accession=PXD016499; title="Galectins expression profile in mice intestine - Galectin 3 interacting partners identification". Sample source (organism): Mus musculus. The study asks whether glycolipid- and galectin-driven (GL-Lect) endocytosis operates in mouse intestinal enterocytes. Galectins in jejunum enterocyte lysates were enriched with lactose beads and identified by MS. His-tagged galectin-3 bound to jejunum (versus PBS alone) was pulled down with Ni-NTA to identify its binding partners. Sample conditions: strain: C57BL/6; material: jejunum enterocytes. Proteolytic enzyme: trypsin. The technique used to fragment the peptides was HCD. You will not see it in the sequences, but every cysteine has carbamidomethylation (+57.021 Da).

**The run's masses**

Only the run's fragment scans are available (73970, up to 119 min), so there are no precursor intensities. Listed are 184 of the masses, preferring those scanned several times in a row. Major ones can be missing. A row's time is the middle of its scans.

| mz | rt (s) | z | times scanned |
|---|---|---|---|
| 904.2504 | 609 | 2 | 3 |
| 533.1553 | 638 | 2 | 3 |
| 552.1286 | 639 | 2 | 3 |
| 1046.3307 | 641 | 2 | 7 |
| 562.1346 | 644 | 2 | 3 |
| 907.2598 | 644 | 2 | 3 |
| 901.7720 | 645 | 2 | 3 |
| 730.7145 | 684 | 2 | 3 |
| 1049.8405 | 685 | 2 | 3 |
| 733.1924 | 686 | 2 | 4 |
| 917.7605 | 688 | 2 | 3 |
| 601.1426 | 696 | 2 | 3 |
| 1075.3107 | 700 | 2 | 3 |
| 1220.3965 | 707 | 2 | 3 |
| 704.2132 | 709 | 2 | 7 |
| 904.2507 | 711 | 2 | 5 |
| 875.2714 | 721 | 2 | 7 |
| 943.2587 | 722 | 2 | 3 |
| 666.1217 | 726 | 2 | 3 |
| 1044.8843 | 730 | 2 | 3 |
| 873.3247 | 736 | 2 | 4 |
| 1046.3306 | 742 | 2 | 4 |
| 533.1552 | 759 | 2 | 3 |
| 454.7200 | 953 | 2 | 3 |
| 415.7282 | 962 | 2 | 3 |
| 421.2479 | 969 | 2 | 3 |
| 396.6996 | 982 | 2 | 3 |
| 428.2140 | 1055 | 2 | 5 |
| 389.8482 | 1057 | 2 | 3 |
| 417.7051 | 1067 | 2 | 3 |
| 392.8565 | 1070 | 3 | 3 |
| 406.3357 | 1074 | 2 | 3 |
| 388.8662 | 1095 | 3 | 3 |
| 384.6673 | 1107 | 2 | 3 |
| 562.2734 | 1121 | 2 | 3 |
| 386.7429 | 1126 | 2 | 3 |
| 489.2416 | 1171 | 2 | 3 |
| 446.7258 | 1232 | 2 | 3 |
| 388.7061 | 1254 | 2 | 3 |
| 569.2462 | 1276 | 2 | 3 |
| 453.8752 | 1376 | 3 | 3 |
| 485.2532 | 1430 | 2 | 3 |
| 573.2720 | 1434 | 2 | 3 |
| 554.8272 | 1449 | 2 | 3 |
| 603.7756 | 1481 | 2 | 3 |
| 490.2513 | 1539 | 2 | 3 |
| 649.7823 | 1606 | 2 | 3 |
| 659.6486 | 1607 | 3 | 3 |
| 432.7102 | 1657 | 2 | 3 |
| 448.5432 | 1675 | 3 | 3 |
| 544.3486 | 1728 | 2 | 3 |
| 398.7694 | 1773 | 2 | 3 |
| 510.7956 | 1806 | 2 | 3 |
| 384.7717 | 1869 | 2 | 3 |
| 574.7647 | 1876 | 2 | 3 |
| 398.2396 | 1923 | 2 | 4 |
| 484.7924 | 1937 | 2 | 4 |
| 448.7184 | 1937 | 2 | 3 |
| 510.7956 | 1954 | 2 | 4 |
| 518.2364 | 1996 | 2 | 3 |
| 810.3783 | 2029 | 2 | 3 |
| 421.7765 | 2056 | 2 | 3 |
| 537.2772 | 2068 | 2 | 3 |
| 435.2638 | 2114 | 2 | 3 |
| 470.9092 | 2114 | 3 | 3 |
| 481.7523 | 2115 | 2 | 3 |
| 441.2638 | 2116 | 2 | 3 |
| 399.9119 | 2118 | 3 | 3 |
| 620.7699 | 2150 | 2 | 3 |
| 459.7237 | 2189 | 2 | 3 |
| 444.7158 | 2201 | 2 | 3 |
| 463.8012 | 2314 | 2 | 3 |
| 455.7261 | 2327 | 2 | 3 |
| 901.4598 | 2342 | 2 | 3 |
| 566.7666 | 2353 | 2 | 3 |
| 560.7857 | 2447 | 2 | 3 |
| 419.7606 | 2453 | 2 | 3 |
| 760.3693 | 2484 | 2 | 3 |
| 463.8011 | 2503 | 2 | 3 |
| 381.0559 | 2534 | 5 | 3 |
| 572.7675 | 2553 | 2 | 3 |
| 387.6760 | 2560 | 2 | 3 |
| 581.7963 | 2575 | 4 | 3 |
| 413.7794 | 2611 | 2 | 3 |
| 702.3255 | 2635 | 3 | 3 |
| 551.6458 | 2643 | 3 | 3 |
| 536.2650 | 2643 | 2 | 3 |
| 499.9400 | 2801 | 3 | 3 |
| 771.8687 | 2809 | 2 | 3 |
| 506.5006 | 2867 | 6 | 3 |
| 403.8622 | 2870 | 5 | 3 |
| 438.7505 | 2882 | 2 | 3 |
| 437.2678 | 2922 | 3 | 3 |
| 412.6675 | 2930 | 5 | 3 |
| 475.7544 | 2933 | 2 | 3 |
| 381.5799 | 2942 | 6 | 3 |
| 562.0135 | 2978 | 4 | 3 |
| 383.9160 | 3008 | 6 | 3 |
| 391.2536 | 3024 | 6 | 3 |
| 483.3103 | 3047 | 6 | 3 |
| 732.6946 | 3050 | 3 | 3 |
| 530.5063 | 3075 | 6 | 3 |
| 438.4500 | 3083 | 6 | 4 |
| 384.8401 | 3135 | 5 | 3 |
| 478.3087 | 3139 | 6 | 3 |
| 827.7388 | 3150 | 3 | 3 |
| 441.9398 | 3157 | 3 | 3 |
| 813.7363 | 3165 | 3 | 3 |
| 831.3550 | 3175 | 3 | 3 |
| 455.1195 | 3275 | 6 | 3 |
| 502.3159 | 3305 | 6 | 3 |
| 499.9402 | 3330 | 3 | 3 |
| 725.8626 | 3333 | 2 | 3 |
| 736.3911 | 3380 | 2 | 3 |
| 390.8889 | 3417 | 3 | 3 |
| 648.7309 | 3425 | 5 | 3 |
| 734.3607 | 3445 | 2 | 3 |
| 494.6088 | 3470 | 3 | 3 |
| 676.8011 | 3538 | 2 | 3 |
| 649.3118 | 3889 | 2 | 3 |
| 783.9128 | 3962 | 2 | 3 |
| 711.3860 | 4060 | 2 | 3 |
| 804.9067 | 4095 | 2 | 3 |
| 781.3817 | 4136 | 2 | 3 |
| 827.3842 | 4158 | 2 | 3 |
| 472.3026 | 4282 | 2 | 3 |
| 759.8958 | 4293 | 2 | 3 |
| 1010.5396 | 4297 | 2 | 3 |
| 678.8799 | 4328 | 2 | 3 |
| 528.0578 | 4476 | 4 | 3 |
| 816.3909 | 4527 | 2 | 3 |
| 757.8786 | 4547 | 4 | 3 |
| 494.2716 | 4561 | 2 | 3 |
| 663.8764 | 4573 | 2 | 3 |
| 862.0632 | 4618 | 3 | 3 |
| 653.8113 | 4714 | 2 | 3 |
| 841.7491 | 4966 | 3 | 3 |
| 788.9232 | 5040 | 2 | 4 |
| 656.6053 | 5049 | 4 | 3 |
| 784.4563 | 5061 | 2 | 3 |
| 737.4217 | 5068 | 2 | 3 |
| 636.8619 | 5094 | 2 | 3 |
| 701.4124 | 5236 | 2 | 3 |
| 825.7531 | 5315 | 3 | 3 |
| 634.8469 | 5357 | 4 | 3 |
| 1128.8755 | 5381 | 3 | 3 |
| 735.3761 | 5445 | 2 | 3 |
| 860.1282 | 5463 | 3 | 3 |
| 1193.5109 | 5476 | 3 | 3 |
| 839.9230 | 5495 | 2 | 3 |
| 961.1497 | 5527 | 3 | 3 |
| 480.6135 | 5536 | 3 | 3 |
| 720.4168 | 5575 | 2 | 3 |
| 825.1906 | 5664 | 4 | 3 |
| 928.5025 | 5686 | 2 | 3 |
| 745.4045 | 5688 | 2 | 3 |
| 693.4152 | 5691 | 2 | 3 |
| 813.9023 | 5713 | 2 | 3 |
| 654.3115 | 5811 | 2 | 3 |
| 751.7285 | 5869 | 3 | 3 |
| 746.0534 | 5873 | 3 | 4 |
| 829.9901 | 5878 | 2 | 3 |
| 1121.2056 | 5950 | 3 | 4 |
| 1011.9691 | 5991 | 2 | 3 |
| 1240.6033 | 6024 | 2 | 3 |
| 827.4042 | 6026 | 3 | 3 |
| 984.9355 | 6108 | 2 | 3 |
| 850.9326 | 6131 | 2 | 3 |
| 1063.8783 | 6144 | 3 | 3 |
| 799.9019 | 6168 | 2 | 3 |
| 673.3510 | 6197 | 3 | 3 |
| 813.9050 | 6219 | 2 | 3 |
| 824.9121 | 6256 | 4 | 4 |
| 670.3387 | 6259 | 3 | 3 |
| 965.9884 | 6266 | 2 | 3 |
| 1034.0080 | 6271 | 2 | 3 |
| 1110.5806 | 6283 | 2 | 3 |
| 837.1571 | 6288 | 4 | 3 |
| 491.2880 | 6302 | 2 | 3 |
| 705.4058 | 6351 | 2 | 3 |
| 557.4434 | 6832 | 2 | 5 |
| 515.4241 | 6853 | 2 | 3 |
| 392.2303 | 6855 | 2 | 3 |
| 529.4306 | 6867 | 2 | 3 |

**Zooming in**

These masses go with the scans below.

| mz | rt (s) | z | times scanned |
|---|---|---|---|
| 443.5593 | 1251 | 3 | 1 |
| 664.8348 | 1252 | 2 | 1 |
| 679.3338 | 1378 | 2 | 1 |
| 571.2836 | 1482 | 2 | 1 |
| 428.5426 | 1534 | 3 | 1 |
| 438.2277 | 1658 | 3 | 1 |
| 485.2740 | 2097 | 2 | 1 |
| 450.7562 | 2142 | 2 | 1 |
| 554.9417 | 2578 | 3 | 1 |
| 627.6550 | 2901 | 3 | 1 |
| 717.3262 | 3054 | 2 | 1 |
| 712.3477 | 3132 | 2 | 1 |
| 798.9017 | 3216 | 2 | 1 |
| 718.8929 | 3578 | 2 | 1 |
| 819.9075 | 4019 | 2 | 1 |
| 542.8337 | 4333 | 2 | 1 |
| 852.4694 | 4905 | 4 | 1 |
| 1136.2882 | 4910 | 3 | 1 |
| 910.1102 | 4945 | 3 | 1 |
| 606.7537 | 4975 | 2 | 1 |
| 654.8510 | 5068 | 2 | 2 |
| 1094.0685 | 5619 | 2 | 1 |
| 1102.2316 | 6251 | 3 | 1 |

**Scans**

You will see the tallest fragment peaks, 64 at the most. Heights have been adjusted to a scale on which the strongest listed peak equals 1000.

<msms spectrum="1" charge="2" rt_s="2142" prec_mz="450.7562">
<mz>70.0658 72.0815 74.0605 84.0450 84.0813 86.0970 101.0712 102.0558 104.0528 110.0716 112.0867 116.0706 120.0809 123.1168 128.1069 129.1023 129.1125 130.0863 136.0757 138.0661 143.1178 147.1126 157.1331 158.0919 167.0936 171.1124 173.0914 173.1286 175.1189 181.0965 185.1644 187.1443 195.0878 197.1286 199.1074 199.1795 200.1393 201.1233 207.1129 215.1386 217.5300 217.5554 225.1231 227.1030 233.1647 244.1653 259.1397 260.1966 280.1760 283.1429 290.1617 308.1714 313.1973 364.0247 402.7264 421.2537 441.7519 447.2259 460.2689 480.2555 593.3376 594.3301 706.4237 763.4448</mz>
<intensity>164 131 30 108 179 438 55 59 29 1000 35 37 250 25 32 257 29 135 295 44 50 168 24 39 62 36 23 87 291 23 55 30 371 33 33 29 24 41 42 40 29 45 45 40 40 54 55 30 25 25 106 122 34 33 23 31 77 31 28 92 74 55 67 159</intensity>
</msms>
Peptide call: HGIIGFTR (prob. 99%)
Ions assigned: 74.0605 is imm(T); 86.0970 is imm(L/I); 110.0716 is imm(H); 112.0867 is imm(R-NH3); 120.0809 is imm(F); 129.1125 is imm(R); 143.1178 is internal GI-CO; 158.0919 is y1-NH3+; 167.0936 is a2+; 171.1124 is internal GI; 175.1189 is y1+; 195.0878 is b2+; 259.1397 is y2-NH3+; 280.1760 is a3+; 290.1617 is b3-H2O+; 308.1714 is b3+; 421.2537 is b4+; 441.7519 is precursor-H2O++; 460.2689 is b5-H2O+; 480.2555 is y4+; 593.3376 is y5+; 706.4237 is y6+; 763.4448 is y7+

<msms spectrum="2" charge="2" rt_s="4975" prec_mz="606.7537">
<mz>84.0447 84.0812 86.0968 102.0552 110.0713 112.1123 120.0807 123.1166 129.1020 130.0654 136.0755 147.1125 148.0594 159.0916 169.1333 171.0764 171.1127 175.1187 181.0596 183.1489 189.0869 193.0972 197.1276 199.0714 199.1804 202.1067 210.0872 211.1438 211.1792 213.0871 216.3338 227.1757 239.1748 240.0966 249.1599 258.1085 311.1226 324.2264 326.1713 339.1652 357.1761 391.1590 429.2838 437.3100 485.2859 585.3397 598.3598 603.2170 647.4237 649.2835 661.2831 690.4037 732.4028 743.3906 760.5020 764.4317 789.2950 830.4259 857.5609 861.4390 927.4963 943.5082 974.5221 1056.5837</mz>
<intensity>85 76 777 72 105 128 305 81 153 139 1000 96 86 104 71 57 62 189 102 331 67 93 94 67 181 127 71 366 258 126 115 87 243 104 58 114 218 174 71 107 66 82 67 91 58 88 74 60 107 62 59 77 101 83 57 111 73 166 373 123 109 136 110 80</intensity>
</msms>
Peptide call: (ac)-SCAQNWIYE (prob. 40%)
Ions assigned: 84.0447 is imm(E-H2O); 86.0968 is imm(L/I); 102.0552 is a1+; 136.0755 is imm(Y); 148.0594 is y1+; 159.0916 is imm(W); 311.1226 is y2+; 603.2170 is b5+; 789.2950 is b6+

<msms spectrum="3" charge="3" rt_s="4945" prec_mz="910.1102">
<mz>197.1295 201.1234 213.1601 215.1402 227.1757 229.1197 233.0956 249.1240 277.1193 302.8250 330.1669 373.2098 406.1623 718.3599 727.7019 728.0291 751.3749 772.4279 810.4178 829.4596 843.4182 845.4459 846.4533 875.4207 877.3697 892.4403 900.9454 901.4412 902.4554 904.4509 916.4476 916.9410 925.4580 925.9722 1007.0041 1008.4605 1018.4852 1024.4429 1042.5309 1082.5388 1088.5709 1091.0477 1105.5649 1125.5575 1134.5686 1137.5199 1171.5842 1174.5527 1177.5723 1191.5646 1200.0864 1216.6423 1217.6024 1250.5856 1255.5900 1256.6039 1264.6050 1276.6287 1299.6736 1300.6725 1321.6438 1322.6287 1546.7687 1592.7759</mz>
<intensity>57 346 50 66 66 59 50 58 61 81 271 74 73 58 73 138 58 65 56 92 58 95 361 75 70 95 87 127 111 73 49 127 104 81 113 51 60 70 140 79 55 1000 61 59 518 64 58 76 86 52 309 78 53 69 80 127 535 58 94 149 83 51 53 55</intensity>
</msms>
Peptide call: TVEMSPAYTEEELKRFEEELAAR (prob. 90%)
Ions assigned: 201.1234 is b2+; 229.1197 is internal VE; 249.1240 is internal FE-CO; 277.1193 is internal FE; 330.1669 is b3+; 406.1623 is internal FEE; 810.4178 is y13++; 925.4580 is y15++; 1007.0041 is y16++; 1042.5309 is y17++; 1082.5388 is y18-NH3++; 1091.0477 is y18++; 1125.5575 is y19-H2O++; 1134.5686 is y19++; 1191.5646 is y20-NH3++; 1200.0864 is y20++; 1255.5900 is y21-H2O++; 1264.6050 is y21++

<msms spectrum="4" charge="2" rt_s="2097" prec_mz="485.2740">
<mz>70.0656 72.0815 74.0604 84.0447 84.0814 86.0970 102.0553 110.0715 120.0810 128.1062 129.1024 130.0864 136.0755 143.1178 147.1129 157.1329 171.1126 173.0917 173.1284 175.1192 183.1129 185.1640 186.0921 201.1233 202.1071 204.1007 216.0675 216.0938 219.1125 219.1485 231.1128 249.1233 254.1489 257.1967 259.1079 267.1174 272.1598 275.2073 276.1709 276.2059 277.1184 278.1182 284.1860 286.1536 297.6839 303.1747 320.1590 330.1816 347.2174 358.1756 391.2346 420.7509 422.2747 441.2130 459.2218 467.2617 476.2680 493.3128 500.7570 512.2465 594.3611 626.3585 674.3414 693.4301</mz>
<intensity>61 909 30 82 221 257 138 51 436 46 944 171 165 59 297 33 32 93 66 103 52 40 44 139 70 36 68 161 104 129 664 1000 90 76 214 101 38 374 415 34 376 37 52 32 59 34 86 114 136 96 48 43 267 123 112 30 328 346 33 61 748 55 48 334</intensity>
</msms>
Peptide call: EFVTAFKK (prob. 99%)
Ions assigned: 72.0815 is imm(V); 74.0604 is imm(T); 84.0447 is imm(E-H2O); 84.0814 is imm(K-NH3); 102.0553 is a1+; 120.0810 is imm(F); 129.1024 is y1-H2O+; 130.0864 is y1-NH3+; 147.1129 is y1+; 173.0917 is internal TA; 173.1284 is internal VT-CO; 183.1129 is internal VT-H2O; 201.1233 is internal VT; 219.1125 is internal AF; 249.1233 is a2+; 254.1489 is internal VTA-H2O; 257.1967 is y2-H2O+; 259.1079 is b2-H2O+; 272.1598 is internal VTA; 275.2073 is y2+; 276.1709 is internal FK; 277.1184 is b2+; 297.6839 is y5++; 320.1590 is internal TAF; 347.2174 is y6++; 358.1756 is b3-H2O+; 420.7509 is y7++; 422.2747 is y3+; 459.2218 is b4-H2O+; 476.2680 is precursor-H2O++; 493.3128 is y4+; 594.3611 is y5+; 693.4301 is y6+

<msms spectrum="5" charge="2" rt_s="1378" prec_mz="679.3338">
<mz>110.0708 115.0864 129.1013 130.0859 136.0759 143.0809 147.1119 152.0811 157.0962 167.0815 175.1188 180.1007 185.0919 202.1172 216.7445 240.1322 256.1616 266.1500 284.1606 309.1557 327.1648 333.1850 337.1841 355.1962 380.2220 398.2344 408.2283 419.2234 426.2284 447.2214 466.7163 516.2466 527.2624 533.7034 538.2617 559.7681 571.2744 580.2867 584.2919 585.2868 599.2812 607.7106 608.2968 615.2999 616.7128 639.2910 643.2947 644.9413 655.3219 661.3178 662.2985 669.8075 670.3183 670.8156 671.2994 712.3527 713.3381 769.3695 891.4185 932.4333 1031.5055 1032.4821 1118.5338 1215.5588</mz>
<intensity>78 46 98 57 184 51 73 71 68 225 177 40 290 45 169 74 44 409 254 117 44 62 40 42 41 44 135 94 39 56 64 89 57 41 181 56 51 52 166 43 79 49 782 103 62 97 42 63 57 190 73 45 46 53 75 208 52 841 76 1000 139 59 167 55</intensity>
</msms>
Peptide call: AAPSVYGGAGGHGTR (prob. 99%)
Ions assigned: 110.0708 is imm(H); 115.0864 is a2+; 136.0759 is imm(Y); 143.0809 is b2+; 157.0962 is internal PS-CO; 167.0815 is internal PS-H2O; 175.1188 is y1+; 185.0919 is internal PS; 240.1322 is b3+; 266.1500 is internal PSV-H2O; 284.1606 is internal PSV; 309.1557 is b4-H2O+; 327.1648 is b4+; 333.1850 is y3+; 355.1962 is internal APSV; 408.2283 is b5-H2O+; 426.2284 is b5+; 447.2214 is internal PSVY; 466.7163 is y10++; 516.2466 is y11++; 527.2624 is y5+; 559.7681 is y12++; 584.2919 is y6+; 599.2812 is y13-H2O++; 608.2968 is y13++; 655.3219 is y7+; 670.3183 is precursor-H2O++; 670.8156 is precursor-NH3++; 712.3527 is y8+; 769.3695 is y9+; 932.4333 is y10+; 1031.5055 is y11+; 1118.5338 is y12+

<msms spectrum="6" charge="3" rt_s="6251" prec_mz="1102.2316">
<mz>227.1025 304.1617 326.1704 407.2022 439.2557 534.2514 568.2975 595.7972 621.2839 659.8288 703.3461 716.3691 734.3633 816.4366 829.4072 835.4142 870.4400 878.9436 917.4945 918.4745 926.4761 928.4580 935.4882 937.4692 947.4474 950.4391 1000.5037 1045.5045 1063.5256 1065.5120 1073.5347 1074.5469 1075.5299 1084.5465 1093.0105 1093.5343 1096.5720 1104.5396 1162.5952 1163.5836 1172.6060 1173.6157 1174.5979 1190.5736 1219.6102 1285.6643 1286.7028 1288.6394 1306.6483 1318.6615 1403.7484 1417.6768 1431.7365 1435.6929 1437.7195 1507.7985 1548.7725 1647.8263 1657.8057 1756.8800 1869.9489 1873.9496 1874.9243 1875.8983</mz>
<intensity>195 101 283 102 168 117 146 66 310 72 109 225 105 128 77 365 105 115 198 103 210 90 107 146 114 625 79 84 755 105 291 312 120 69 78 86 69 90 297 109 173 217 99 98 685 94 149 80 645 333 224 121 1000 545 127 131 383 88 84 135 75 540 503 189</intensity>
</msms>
Peptide call: SYRPAQLTWSQLPEVLESGVLDTLSTEER (prob. 99%)
Ions assigned: 227.1025 is internal PE; 304.1617 is y2+; 326.1704 is internal PEV; 407.2022 is b3+; 439.2557 is internal LPEV; 534.2514 is y4+; 568.2975 is internal PEVLE; 595.7972 is b10++; 621.2839 is y5+; 659.8288 is b11++; 703.3461 is b6+; 716.3691 is b12++; 734.3633 is y6+; 816.4366 is b7+; 829.4072 is b14++; 835.4142 is y7+; 870.4400 is b15-NH3++; 878.9436 is b15++; 917.4945 is b8+; 926.4761 is b16-H2O++; 928.4580 is y17-H2O++; 935.4882 is b16++; 937.4692 is y17++; 950.4391 is y8+; 1045.5045 is y9-H2O+; 1063.5256 is y9+; 1096.5720 is precursor-NH3+++; 1162.5952 is y10+; 1172.6060 is b10-H2O+; 1173.6157 is b10-H2O+ 13C; 1190.5736 is b10+; 1219.6102 is y11+; 1288.6394 is y12-H2O+; 1306.6483 is y12+; 1318.6615 is b11+; 1417.6768 is y13-H2O+; 1431.7365 is b12+; 1435.6929 is y13+; 1548.7725 is y14+; 1647.8263 is y15+; 1657.8057 is b14+; 1756.8800 is b15+; 1869.9489 is b16+; 1873.9496 is y17+

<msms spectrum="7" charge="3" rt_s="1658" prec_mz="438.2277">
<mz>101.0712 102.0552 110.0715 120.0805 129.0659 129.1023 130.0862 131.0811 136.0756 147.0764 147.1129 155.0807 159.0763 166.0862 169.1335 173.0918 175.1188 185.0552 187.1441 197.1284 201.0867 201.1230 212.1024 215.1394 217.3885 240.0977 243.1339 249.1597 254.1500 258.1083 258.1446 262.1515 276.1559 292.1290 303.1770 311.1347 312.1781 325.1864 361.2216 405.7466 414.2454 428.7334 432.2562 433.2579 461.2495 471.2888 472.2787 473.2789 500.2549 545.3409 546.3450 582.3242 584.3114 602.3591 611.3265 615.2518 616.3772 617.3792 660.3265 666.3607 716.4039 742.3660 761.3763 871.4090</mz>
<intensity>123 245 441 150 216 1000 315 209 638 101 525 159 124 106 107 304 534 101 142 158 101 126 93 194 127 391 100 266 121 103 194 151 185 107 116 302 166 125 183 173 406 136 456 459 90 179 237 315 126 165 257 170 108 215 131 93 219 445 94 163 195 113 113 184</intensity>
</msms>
Peptide call: AEIKEMGEIHR (prob. 90%)
Ions assigned: 102.0552 is imm(E); 110.0715 is imm(H); 173.0918 is a2+; 175.1188 is y1+; 201.0867 is b2+; 312.1781 is y2+; 500.2549 is y8++; 611.3265 is y5+; 742.3660 is y6+; 871.4090 is y7+

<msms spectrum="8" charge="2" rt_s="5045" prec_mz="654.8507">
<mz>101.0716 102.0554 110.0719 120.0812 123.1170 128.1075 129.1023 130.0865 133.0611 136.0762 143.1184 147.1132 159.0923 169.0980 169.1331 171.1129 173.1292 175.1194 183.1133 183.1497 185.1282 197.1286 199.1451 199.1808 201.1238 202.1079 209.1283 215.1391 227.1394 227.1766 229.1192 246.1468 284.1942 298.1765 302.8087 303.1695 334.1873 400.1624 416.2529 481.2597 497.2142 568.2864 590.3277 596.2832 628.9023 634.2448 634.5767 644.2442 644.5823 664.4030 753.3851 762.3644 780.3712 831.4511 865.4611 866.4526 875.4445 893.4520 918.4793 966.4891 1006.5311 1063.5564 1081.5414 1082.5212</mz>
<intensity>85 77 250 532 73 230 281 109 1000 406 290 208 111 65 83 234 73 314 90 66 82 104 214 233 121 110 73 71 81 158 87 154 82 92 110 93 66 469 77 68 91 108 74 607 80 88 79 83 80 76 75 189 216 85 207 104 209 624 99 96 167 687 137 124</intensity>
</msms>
Peptide call: DFHPVPSIIGIN (prob. 99%)
Ions assigned: 110.0719 is imm(H); 120.0812 is imm(F); 133.0611 is y1+; 143.1184 is internal IG-CO; 169.1331 is internal PV-CO; 171.1129 is internal IG; 173.1292 is internal SI-CO; 183.1133 is internal SI-H2O; 197.1286 is internal PV; 199.1808 is internal II-CO; 201.1238 is internal SI; 227.1766 is internal II; 229.1192 is y2-NH3+; 246.1468 is y2+; 298.1765 is internal PSI; 303.1695 is y3+; 334.1873 is internal HPV; 400.1624 is b3+; 416.2529 is y4+; 481.2597 is internal FHPV; 497.2142 is b4+; 568.2864 is a5+; 596.2832 is b5+; 762.3644 is b7-H2O+; 780.3712 is b7+; 865.4611 is a8+; 875.4445 is b8-H2O+; 893.4520 is b8+; 1006.5311 is b9+; 1063.5564 is b10+

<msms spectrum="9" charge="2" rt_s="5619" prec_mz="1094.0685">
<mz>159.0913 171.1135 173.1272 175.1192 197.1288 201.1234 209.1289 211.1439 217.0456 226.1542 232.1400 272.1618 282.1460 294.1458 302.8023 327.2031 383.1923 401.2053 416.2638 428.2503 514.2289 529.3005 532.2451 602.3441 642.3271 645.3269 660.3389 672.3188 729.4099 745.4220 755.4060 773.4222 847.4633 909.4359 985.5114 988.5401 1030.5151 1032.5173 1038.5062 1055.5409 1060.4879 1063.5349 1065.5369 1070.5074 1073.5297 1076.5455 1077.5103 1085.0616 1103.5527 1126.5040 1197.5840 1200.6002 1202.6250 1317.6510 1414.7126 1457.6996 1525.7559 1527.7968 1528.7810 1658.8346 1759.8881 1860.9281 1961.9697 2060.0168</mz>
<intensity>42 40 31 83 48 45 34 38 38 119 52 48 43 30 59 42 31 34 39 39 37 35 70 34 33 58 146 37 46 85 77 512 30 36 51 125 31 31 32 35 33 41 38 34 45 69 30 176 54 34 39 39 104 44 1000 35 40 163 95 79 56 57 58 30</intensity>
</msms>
Peptide call: KPTTTMIPDVDCLLWAIGR (prob. 95%)
Ions assigned: 159.0913 is imm(W); 171.1135 is internal IG; 175.1192 is y1+; 209.1289 is b2-NH3+; 211.1439 is internal IP; 226.1542 is b2+; 232.1400 is y2+; 327.2031 is b3+; 401.2053 is internal PTTT; 416.2638 is y4+; 428.2503 is b4+; 529.3005 is b5+; 532.2451 is internal PTTTM; 602.3441 is y5+; 642.3271 is b6-H2O+; 645.3269 is internal PTTTMI; 660.3389 is b6+; 745.4220 is a7+; 755.4060 is b7-H2O+; 773.4222 is b7+; 985.5114 is b9+; 988.5401 is y8+; 1085.0616 is precursor-H2O++; 1103.5527 is y9+; 1202.6250 is y10+; 1317.6510 is y11+; 1414.7126 is y12+; 1527.7968 is y13+; 1658.8346 is y14+; 1759.8881 is y15+; 1860.9281 is y16+; 1961.9697 is y17+

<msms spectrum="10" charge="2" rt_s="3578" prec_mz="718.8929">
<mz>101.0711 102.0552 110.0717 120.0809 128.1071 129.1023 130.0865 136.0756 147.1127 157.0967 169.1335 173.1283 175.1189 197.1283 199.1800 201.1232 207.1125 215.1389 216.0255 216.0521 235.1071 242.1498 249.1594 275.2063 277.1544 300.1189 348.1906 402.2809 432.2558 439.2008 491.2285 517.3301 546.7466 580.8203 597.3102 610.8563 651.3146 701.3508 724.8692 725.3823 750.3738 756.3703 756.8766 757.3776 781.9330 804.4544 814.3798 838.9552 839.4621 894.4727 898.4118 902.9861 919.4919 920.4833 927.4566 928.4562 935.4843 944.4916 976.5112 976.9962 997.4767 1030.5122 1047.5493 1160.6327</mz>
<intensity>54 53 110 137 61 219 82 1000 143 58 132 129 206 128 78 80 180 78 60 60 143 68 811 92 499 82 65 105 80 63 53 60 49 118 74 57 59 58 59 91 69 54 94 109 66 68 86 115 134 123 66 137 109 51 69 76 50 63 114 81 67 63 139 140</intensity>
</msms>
Peptide call: YLLQDTWLEKK (prob. 99%)
Ions assigned: 101.0711 is imm(Q); 102.0552 is imm(E); 129.1023 is y1-H2O+; 130.0865 is y1-NH3+; 136.0756 is imm(Y); 147.1127 is y1+; 242.1498 is internal LQ; 249.1594 is a2+; 275.2063 is y2+; 277.1544 is b2+; 517.3301 is y4+; 580.8203 is y9++; 804.4544 is y6+; 919.4919 is y7+; 1030.5122 is y8-NH3+; 1047.5493 is y8+; 1160.6327 is y9+
Probably co-isolated: LYAYEPSDTALLYDNM(ox)KK/3 at m/z 717.68, with 348.1906 is b3+; 651.3146 is y5+; 814.3798 is y6+; 927.4566 is y7+

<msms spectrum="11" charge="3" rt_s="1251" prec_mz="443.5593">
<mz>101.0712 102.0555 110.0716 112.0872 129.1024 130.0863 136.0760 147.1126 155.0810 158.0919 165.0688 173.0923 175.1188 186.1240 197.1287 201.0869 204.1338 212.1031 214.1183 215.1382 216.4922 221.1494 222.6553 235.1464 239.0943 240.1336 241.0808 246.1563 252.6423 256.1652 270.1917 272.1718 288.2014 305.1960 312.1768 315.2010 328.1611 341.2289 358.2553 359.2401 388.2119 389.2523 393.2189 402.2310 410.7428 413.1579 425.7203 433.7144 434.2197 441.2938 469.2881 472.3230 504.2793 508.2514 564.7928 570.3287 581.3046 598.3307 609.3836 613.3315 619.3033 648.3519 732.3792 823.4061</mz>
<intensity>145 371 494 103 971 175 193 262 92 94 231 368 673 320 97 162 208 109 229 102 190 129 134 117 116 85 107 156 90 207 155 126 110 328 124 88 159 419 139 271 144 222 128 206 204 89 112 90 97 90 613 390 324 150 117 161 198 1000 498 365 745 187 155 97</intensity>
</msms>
Compared with scan 7, this peptide measures about 15.99 Da heavier. Recurring here: scan 7's b2+, y1+ and y2+. Moved by the same mass, divided by the ion's charge: that scan's y8++ to 508.2514.
Peptide call: AEIKEM(ox)GEIHR (prob. 90%)
Ions assigned: 102.0555 is imm(E); 110.0716 is imm(H); 112.0872 is imm(R-NH3); 158.0919 is y1-NH3+; 173.0923 is a2+; 175.1188 is y1+; 201.0869 is b2+; 312.1768 is y2+; 508.2514 is y8++; 564.7928 is y9++; 823.4061 is y7-CH4SO+

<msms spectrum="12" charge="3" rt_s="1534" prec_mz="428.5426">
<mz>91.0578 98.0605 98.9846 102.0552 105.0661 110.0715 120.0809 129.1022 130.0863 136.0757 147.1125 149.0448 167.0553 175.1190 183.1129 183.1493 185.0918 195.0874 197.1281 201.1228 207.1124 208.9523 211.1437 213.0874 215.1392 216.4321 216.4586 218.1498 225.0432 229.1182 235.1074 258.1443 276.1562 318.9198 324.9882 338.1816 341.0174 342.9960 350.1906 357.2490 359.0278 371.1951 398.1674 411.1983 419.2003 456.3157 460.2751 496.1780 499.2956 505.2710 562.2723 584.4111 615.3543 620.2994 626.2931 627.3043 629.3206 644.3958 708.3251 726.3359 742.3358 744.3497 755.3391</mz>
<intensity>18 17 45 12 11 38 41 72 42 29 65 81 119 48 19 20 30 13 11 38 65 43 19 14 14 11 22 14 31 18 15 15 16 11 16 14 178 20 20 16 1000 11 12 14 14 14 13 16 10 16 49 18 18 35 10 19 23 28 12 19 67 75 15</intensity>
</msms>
Peptide call: GHDGELISHYR (prob. 90%)
Ions assigned: 102.0552 is imm(E); 110.0715 is imm(H); 136.0757 is imm(Y); 175.1190 is y1+; 195.0874 is b2+; 338.1816 is y2+; 496.1780 is b5+; 562.2723 is y4+

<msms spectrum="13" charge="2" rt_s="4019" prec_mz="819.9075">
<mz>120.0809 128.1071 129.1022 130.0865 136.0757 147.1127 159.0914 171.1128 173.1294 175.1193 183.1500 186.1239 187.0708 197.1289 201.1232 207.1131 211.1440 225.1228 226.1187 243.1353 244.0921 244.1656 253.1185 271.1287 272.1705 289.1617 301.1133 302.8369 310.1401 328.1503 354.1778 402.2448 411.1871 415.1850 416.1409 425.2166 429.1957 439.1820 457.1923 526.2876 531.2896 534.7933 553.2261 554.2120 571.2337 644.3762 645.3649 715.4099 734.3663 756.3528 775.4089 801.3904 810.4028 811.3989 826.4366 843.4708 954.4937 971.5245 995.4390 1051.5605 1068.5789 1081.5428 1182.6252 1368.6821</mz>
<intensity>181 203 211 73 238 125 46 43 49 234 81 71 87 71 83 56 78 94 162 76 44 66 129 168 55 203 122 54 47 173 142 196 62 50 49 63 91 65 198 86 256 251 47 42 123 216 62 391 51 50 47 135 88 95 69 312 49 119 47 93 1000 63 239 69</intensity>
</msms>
Peptide call: (ac)-LDGENPQQALEINR (prob. 60%)
Ions assigned: 128.1071 is a1+; 175.1193 is y1+; 187.0708 is internal GE; 226.1187 is internal PQ; 243.1353 is a2+; 244.0921 is internal EN; 253.1185 is b2-H2O+; 271.1287 is b2+; 289.1617 is y2+; 301.1133 is internal GEN; 310.1401 is b3-H2O+; 328.1503 is b3+; 354.1778 is internal PQQ; 402.2448 is y3+; 416.1409 is internal DGEN; 425.2166 is internal PQQA; 429.1957 is a4+; 439.1820 is b4-H2O+; 457.1923 is b4+; 526.2876 is y9-NH3++; 531.2896 is y4+; 534.7933 is y9++; 553.2261 is b5-H2O+; 554.2120 is b5-NH3+; 571.2337 is b5+; 644.3762 is y5+; 715.4099 is y6+; 811.3989 is precursor-NH3++; 826.4366 is y7-NH3+; 843.4708 is y7+; 954.4937 is y8-NH3+; 971.5245 is y8+; 995.4390 is b9+; 1051.5605 is y9-NH3+; 1068.5789 is y9+; 1182.6252 is y10+; 1368.6821 is y12+

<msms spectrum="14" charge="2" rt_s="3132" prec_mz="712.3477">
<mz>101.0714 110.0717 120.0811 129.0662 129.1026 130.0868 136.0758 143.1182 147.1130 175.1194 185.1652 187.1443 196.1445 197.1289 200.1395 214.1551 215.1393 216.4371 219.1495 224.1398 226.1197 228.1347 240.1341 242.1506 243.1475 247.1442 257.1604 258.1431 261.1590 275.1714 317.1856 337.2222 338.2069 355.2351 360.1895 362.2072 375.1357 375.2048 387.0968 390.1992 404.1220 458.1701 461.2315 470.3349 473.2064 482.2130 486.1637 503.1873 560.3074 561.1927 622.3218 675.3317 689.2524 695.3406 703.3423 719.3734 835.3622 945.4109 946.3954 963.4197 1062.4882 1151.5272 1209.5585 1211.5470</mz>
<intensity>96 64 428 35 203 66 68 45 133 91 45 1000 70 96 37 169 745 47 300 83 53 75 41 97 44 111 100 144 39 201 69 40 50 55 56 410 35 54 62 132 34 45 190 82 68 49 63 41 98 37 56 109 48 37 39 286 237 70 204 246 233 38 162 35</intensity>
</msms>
Peptide call: TLFVQCDVADQK (prob. 99%)
Ions assigned: 101.0714 is imm(Q); 120.0811 is imm(F); 129.1026 is y1-H2O+; 130.0868 is y1-NH3+; 147.1130 is y1+; 187.1443 is a2+; 197.1289 is b2-H2O+; 200.1395 is internal VQ-CO; 215.1393 is b2+; 219.1495 is internal FV-CO; 228.1347 is internal VQ; 247.1442 is internal FV; 257.1604 is y2-H2O+; 258.1431 is y2-NH3+; 261.1590 is internal LF; 275.1714 is y2+; 362.2072 is b3+; 375.1357 is internal CDV; 375.2048 is internal FVQ; 390.1992 is y3+; 404.1220 is internal QCD; 461.2315 is y4+; 473.2064 is y8-H2O++; 482.2130 is y8++; 560.3074 is y5+; 675.3317 is y6+; 703.3423 is precursor-H2O++; 835.3622 is y7+; 945.4109 is y8-H2O+; 946.3954 is y8-NH3+; 963.4197 is y8+; 1062.4882 is y9+; 1209.5585 is y10+

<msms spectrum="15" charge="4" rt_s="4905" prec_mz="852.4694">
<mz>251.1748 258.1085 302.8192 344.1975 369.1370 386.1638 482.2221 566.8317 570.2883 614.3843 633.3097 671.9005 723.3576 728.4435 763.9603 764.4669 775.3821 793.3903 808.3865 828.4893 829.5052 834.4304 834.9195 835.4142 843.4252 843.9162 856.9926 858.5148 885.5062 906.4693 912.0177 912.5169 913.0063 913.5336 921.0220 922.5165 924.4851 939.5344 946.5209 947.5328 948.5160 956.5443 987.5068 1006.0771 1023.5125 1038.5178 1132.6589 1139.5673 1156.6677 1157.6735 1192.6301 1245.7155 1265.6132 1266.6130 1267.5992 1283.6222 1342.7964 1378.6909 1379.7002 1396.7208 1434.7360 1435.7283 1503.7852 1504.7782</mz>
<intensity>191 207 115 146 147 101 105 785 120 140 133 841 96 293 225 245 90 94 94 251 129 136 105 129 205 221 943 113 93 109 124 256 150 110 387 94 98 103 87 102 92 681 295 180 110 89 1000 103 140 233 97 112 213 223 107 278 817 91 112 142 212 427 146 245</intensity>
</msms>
Peptide call: LTFFNSTLNTSGLVAQGEALPIPGAHRPGLVTK (prob. 90%)
Ions assigned: 258.1085 is internal GEA; 344.1975 is b3-H2O+; 386.1638 is internal AQGE; 566.8317 is y11++; 614.3843 is y6+; 671.9005 is y13++; 728.4435 is y14++; 763.9603 is y15++; 764.4669 is y15++ 13C; 793.3903 is b7-H2O+; 828.4893 is y16++; 856.9926 is y17++; 906.4693 is b8-H2O+; 912.0177 is y18-H2O++; 912.5169 is y18-NH3++; 921.0220 is y18++; 924.4851 is b8+; 947.5328 is y19-H2O++; 956.5443 is y19++; 1006.0771 is y20++; 1038.5178 is b9+; 1132.6589 is y11+; 1139.5673 is b10+; 1265.6132 is b12-H2O+; 1266.6130 is b12-NH3+; 1283.6222 is b12+; 1342.7964 is y13+; 1378.6909 is b13-H2O+; 1379.7002 is b13-NH3+; 1396.7208 is b13+

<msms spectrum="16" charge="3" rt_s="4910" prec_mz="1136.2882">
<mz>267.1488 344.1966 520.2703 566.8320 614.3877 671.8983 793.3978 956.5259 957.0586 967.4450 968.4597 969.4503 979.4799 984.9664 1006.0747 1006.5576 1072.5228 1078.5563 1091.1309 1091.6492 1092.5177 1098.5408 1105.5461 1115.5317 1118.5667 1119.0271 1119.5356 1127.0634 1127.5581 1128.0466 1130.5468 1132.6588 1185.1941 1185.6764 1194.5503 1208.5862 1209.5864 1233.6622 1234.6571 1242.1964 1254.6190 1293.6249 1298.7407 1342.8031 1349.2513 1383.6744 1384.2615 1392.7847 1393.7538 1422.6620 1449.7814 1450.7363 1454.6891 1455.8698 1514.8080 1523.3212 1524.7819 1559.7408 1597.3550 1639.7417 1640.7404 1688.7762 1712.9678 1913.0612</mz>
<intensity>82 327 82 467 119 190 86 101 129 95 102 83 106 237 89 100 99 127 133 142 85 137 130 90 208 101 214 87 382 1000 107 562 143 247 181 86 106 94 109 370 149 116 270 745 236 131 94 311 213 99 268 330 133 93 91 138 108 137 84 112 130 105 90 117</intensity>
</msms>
Same neutral mass as scan 15, at another charge and at about the same time. Recurring here: scan 15's y6+, y11+, y11++, y13+, y13++, y19++ and y20++.
Peptide call: LTFFNSTLNTSGLVAQGEALPIPGAHRPGLVTK (prob. 90%)
Ions assigned: 344.1966 is b3-H2O+; 566.8320 is y11++; 614.3877 is y6+; 671.8983 is y13++; 793.3978 is b7-H2O+; 956.5259 is y19++; 1006.0747 is y20++; 1091.1309 is y22++; 1132.6588 is y11+; 1208.5862 is b11-H2O+; 1209.5864 is b11-NH3+; 1233.6622 is y25-NH3++; 1242.1964 is y25++; 1298.7407 is y26++; 1342.8031 is y13+; 1349.2513 is y27++; 1384.2615 is y28-NH3++; 1392.7847 is y28++; 1449.7814 is y29++; 1455.8698 is y14+; 1514.8080 is y30-NH3++; 1523.3212 is y30++; 1712.9678 is y17+

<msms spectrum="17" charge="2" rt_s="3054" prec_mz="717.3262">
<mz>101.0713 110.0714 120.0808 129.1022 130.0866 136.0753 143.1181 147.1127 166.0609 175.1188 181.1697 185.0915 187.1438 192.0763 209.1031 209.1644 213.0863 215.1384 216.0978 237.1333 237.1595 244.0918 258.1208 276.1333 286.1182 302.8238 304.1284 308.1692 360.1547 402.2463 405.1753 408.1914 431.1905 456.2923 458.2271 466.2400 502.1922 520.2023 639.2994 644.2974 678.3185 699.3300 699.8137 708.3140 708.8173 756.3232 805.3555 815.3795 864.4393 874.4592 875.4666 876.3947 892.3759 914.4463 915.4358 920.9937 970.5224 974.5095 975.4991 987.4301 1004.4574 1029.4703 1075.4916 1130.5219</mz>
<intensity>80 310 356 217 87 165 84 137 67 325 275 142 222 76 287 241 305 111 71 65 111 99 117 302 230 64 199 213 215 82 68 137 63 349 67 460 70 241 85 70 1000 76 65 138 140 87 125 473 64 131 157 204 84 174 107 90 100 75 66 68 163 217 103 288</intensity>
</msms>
Peptide call: unknown

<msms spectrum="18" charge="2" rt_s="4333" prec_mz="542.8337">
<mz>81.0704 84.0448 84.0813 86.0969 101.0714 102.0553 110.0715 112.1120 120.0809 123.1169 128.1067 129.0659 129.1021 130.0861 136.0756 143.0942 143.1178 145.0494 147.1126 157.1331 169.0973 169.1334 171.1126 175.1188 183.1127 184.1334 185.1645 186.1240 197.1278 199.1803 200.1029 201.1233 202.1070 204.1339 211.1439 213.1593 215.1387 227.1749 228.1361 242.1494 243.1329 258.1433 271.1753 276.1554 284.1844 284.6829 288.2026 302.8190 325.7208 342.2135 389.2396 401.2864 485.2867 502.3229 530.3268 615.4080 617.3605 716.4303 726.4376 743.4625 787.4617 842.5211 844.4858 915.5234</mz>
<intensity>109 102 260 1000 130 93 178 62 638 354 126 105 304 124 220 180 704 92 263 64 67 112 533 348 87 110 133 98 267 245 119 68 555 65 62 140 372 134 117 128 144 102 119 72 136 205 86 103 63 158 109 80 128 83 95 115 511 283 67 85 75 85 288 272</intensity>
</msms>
Peptide call: EIVQLLLEK (prob. 99%)
Ions assigned: 84.0448 is imm(E-H2O); 84.0813 is imm(K-NH3); 86.0969 is imm(L/I); 101.0714 is imm(Q); 102.0553 is a1+; 129.1021 is y1-H2O+; 130.0861 is y1-NH3+; 147.1126 is y1+; 215.1387 is a2+; 243.1329 is b2+; 258.1433 is y2-H2O+; 276.1554 is y2+; 389.2396 is y3+; 502.3229 is y4+; 615.4080 is y5+; 726.4376 is y6-NH3+; 743.4625 is y6+
Probably co-isolated: GLAGAVSELLR/2 at m/z 543.32, with 171.1126 is b2+; 175.1188 is y1+; 242.1494 is b3+; 288.2026 is y2+; 401.2864 is y3+; 530.3268 is y4+; 617.3605 is y5+; 716.4303 is y6+; 787.4617 is y7+; 844.4858 is y8+; 915.5234 is y9+

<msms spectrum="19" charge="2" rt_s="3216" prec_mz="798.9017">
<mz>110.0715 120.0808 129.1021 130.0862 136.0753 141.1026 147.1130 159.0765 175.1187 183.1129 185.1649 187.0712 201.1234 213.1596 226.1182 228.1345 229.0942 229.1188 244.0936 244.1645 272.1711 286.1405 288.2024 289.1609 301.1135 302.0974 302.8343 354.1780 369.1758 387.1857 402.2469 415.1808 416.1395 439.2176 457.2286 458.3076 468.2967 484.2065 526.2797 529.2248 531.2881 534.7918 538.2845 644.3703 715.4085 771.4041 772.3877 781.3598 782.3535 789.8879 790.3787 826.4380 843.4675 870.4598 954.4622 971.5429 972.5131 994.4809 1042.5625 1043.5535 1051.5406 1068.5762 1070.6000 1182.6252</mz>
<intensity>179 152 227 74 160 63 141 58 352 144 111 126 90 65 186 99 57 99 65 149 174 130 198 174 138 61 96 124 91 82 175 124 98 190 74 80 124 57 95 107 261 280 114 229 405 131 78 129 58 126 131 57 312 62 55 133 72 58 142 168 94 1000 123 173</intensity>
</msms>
Peptide call: LDGENPQQALEINR (prob. 99%)
Ions assigned: 159.0765 is internal GE-CO; 175.1187 is y1+; 187.0712 is internal GE; 201.1234 is a2+; 226.1182 is internal PQ; 228.1345 is internal IN; 229.1188 is b2+; 244.0936 is internal EN; 286.1405 is b3+; 289.1609 is y2+; 301.1135 is internal GEN; 302.0974 is internal DGE; 354.1780 is internal PQQ; 387.1857 is a4+; 402.2469 is y3+; 415.1808 is b4+; 416.1395 is internal DGEN; 526.2797 is y9-NH3++; 529.2248 is b5+; 531.2881 is y4+; 534.7918 is y9++; 644.3703 is y5+; 715.4085 is y6+; 789.8879 is precursor-H2O++; 790.3787 is precursor-NH3++; 826.4380 is y7-NH3+; 843.4675 is y7+; 1051.5406 is y9-NH3+; 1068.5762 is y9+; 1182.6252 is y10+

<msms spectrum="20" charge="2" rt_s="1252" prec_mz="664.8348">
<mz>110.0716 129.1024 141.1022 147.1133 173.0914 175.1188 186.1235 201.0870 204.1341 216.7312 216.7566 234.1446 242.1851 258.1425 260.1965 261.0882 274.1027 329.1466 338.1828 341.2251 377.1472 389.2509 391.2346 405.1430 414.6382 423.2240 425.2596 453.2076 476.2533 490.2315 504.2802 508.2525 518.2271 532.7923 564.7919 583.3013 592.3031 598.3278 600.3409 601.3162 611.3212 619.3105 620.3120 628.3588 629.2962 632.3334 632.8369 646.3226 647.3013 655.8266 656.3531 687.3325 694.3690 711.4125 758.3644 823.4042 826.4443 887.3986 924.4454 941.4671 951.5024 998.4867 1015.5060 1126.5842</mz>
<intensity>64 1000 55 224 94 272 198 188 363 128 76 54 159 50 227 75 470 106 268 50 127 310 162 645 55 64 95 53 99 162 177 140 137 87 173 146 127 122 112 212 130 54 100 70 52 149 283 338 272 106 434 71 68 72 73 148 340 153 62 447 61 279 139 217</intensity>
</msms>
Same neutral mass as scan 11, at another charge and at about the same time. Shared peaks include scan 11's b2+, y1+, y8++ and y9++.
Peptide call: AEIKEM(ox)GEIHR (prob. 99%)
Ions assigned: 110.0716 is imm(H); 173.0914 is a2+; 175.1188 is y1+; 201.0870 is b2+; 425.2596 is y3+; 476.2533 is y8-CH4SO++; 508.2525 is y8++; 532.7923 is y9-CH4SO++; 564.7919 is y9++; 611.3212 is y5+; 620.3120 is y10-H2O++; 632.8369 is precursor-CH4SO++; 655.8266 is precursor-H2O++; 758.3644 is y6+; 823.4042 is y7-CH4SO+; 887.3986 is y7+; 951.5024 is y8-CH4SO+; 998.4867 is y8-NH3+; 1015.5060 is y8+
Probably co-isolated: RLAQELDDGKGK/2 at m/z 665.36, with 147.1133 is y1+; 204.1341 is y2+; 389.2509 is y4+; 504.2802 is y5+; 598.3278 is b5+; 711.4125 is b6+; 826.4443 is b7+; 941.4671 is b8+; 1126.5842 is b10+

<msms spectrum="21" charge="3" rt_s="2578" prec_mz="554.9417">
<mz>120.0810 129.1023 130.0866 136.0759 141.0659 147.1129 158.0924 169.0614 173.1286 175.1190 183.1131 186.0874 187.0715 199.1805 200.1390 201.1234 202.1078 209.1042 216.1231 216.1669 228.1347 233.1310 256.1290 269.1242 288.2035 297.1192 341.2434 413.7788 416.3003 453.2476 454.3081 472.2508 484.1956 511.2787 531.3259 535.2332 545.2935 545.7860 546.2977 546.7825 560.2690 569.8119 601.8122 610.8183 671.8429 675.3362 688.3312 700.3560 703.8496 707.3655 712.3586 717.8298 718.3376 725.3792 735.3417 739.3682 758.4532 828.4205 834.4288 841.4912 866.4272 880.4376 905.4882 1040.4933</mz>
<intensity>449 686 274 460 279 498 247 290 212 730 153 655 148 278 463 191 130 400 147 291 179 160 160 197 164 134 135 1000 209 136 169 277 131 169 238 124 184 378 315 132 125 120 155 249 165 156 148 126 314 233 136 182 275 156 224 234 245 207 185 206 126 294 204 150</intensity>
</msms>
Peptide call: ANAGEESVM(ox)NLDKLR (prob. 99%)
Ions assigned: 158.0924 is a2+; 169.0614 is b2-NH3+; 175.1190 is y1+; 186.0874 is b2+; 200.1390 is y3-NH3++; 288.2035 is y2+; 297.1192 is b4-NH3+; 416.3003 is y3+; 453.2476 is y7++; 531.3259 is y4+; 546.2977 is y9++; 601.8122 is y10-H2O++; 610.8183 is y10++; 675.3362 is y11++; 703.8496 is y12++; 707.3655 is y13-CH4SO++; 739.3682 is y13++; 758.4532 is y6+; 841.4912 is y7-CH4SO+; 905.4882 is y7+

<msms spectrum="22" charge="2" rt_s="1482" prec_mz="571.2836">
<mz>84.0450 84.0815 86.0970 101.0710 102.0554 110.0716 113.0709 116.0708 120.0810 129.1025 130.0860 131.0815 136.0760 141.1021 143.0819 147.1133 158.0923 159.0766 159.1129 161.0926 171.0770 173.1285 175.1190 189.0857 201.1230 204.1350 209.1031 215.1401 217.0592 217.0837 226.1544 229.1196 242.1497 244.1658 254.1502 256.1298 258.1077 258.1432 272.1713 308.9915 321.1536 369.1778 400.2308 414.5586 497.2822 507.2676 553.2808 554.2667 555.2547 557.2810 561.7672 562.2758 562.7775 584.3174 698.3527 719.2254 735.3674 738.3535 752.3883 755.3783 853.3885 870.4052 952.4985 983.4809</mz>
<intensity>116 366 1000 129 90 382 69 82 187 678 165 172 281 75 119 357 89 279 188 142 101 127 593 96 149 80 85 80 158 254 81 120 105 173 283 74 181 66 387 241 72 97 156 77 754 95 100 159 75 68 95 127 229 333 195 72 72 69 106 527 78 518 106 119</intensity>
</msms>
Peptide call: GTLDGNSPPQR (prob. 99%)
Ions assigned: 84.0450 is imm(Q-NH3); 86.0970 is imm(L/I); 101.0710 is imm(Q); 131.0815 is a2+; 158.0923 is y1-NH3+; 159.0766 is b2+; 175.1190 is y1+; 201.1230 is internal LD-CO; 215.1401 is internal TL; 229.1196 is internal LD; 244.1658 is a3+; 254.1502 is b3-H2O+; 369.1778 is b4-H2O+; 400.2308 is y3+; 497.2822 is y4+; 562.2758 is precursor-H2O++; 562.7775 is precursor-NH3++; 584.3174 is y5+; 698.3527 is y6+; 738.3535 is y7-NH3+; 755.3783 is y7+; 853.3885 is y8-NH3+; 870.4052 is y8+; 983.4809 is y9+

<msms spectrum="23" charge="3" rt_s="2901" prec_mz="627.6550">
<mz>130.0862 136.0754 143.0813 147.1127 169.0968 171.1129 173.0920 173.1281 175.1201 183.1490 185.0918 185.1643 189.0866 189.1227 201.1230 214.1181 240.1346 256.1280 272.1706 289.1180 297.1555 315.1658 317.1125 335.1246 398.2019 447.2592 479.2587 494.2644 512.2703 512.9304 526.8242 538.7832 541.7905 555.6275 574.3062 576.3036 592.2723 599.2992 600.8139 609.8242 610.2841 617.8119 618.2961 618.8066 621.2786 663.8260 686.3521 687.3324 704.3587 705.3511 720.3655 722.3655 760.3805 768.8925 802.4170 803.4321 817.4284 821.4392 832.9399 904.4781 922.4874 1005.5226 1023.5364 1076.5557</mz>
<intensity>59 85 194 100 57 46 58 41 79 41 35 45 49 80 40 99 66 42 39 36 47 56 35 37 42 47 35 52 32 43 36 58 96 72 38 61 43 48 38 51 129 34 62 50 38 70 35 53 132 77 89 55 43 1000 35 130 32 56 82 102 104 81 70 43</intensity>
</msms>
Peptide call: SEKPLEDLTGGYRYPR (prob. 99%)
Ions assigned: 136.0754 is imm(Y); 173.0920 is b3++; 175.1201 is y1+; 189.0866 is a2+; 272.1706 is y2+; 512.9304 is y13+++; 541.7905 is y9++; 555.6275 is y14+++; 574.3062 is y4-NH3+; 599.2992 is y10++; 663.8260 is y11++; 720.3655 is y12++; 760.3805 is y13-NH3++; 768.8925 is y13++; 832.9399 is y14++

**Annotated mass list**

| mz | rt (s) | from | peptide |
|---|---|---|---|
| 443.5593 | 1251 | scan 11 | AEIKEM(ox)GEIHR |
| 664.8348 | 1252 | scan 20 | AEIKEM(ox)GEIHR |
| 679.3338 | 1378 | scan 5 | AAPSVYGGAGGHGTR |
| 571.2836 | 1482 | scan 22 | GTLDGNSPPQR |
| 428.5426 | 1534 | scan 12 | GHDGELISHYR |
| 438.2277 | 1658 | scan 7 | AEIKEMGEIHR |
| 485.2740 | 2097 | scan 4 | EFVTAFKK |
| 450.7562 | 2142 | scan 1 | HGIIGFTR |
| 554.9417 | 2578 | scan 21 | ANAGEESVM(ox)NLDKLR |
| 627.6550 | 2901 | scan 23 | SEKPLEDLTGGYRYPR |
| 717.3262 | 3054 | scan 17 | unlabelled |
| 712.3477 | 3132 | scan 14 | TLFVQCDVADQK |
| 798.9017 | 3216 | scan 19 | LDGENPQQALEINR |
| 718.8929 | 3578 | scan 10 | YLLQDTWLEKK |
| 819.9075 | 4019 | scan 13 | (ac)-LDGENPQQALEINR (uncertain) |
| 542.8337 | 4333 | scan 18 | EIVQLLLEK |
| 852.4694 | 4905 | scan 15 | LTFFNSTLNTSGLVAQGEALPIPGAHRPGLVTK |
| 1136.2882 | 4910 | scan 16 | LTFFNSTLNTSGLVAQGEALPIPGAHRPGLVTK |
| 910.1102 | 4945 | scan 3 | TVEMSPAYTEEELKRFEEELAAR |
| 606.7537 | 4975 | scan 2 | (ac)-SCAQNWIYE (only a guess) |
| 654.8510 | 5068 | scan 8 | DFHPVPSIIGIN |
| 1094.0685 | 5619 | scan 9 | KPTTTMIPDVDCLLWAIGR |
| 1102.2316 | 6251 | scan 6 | SYRPAQLTWSQLPEVLESGVLDTLSTEER |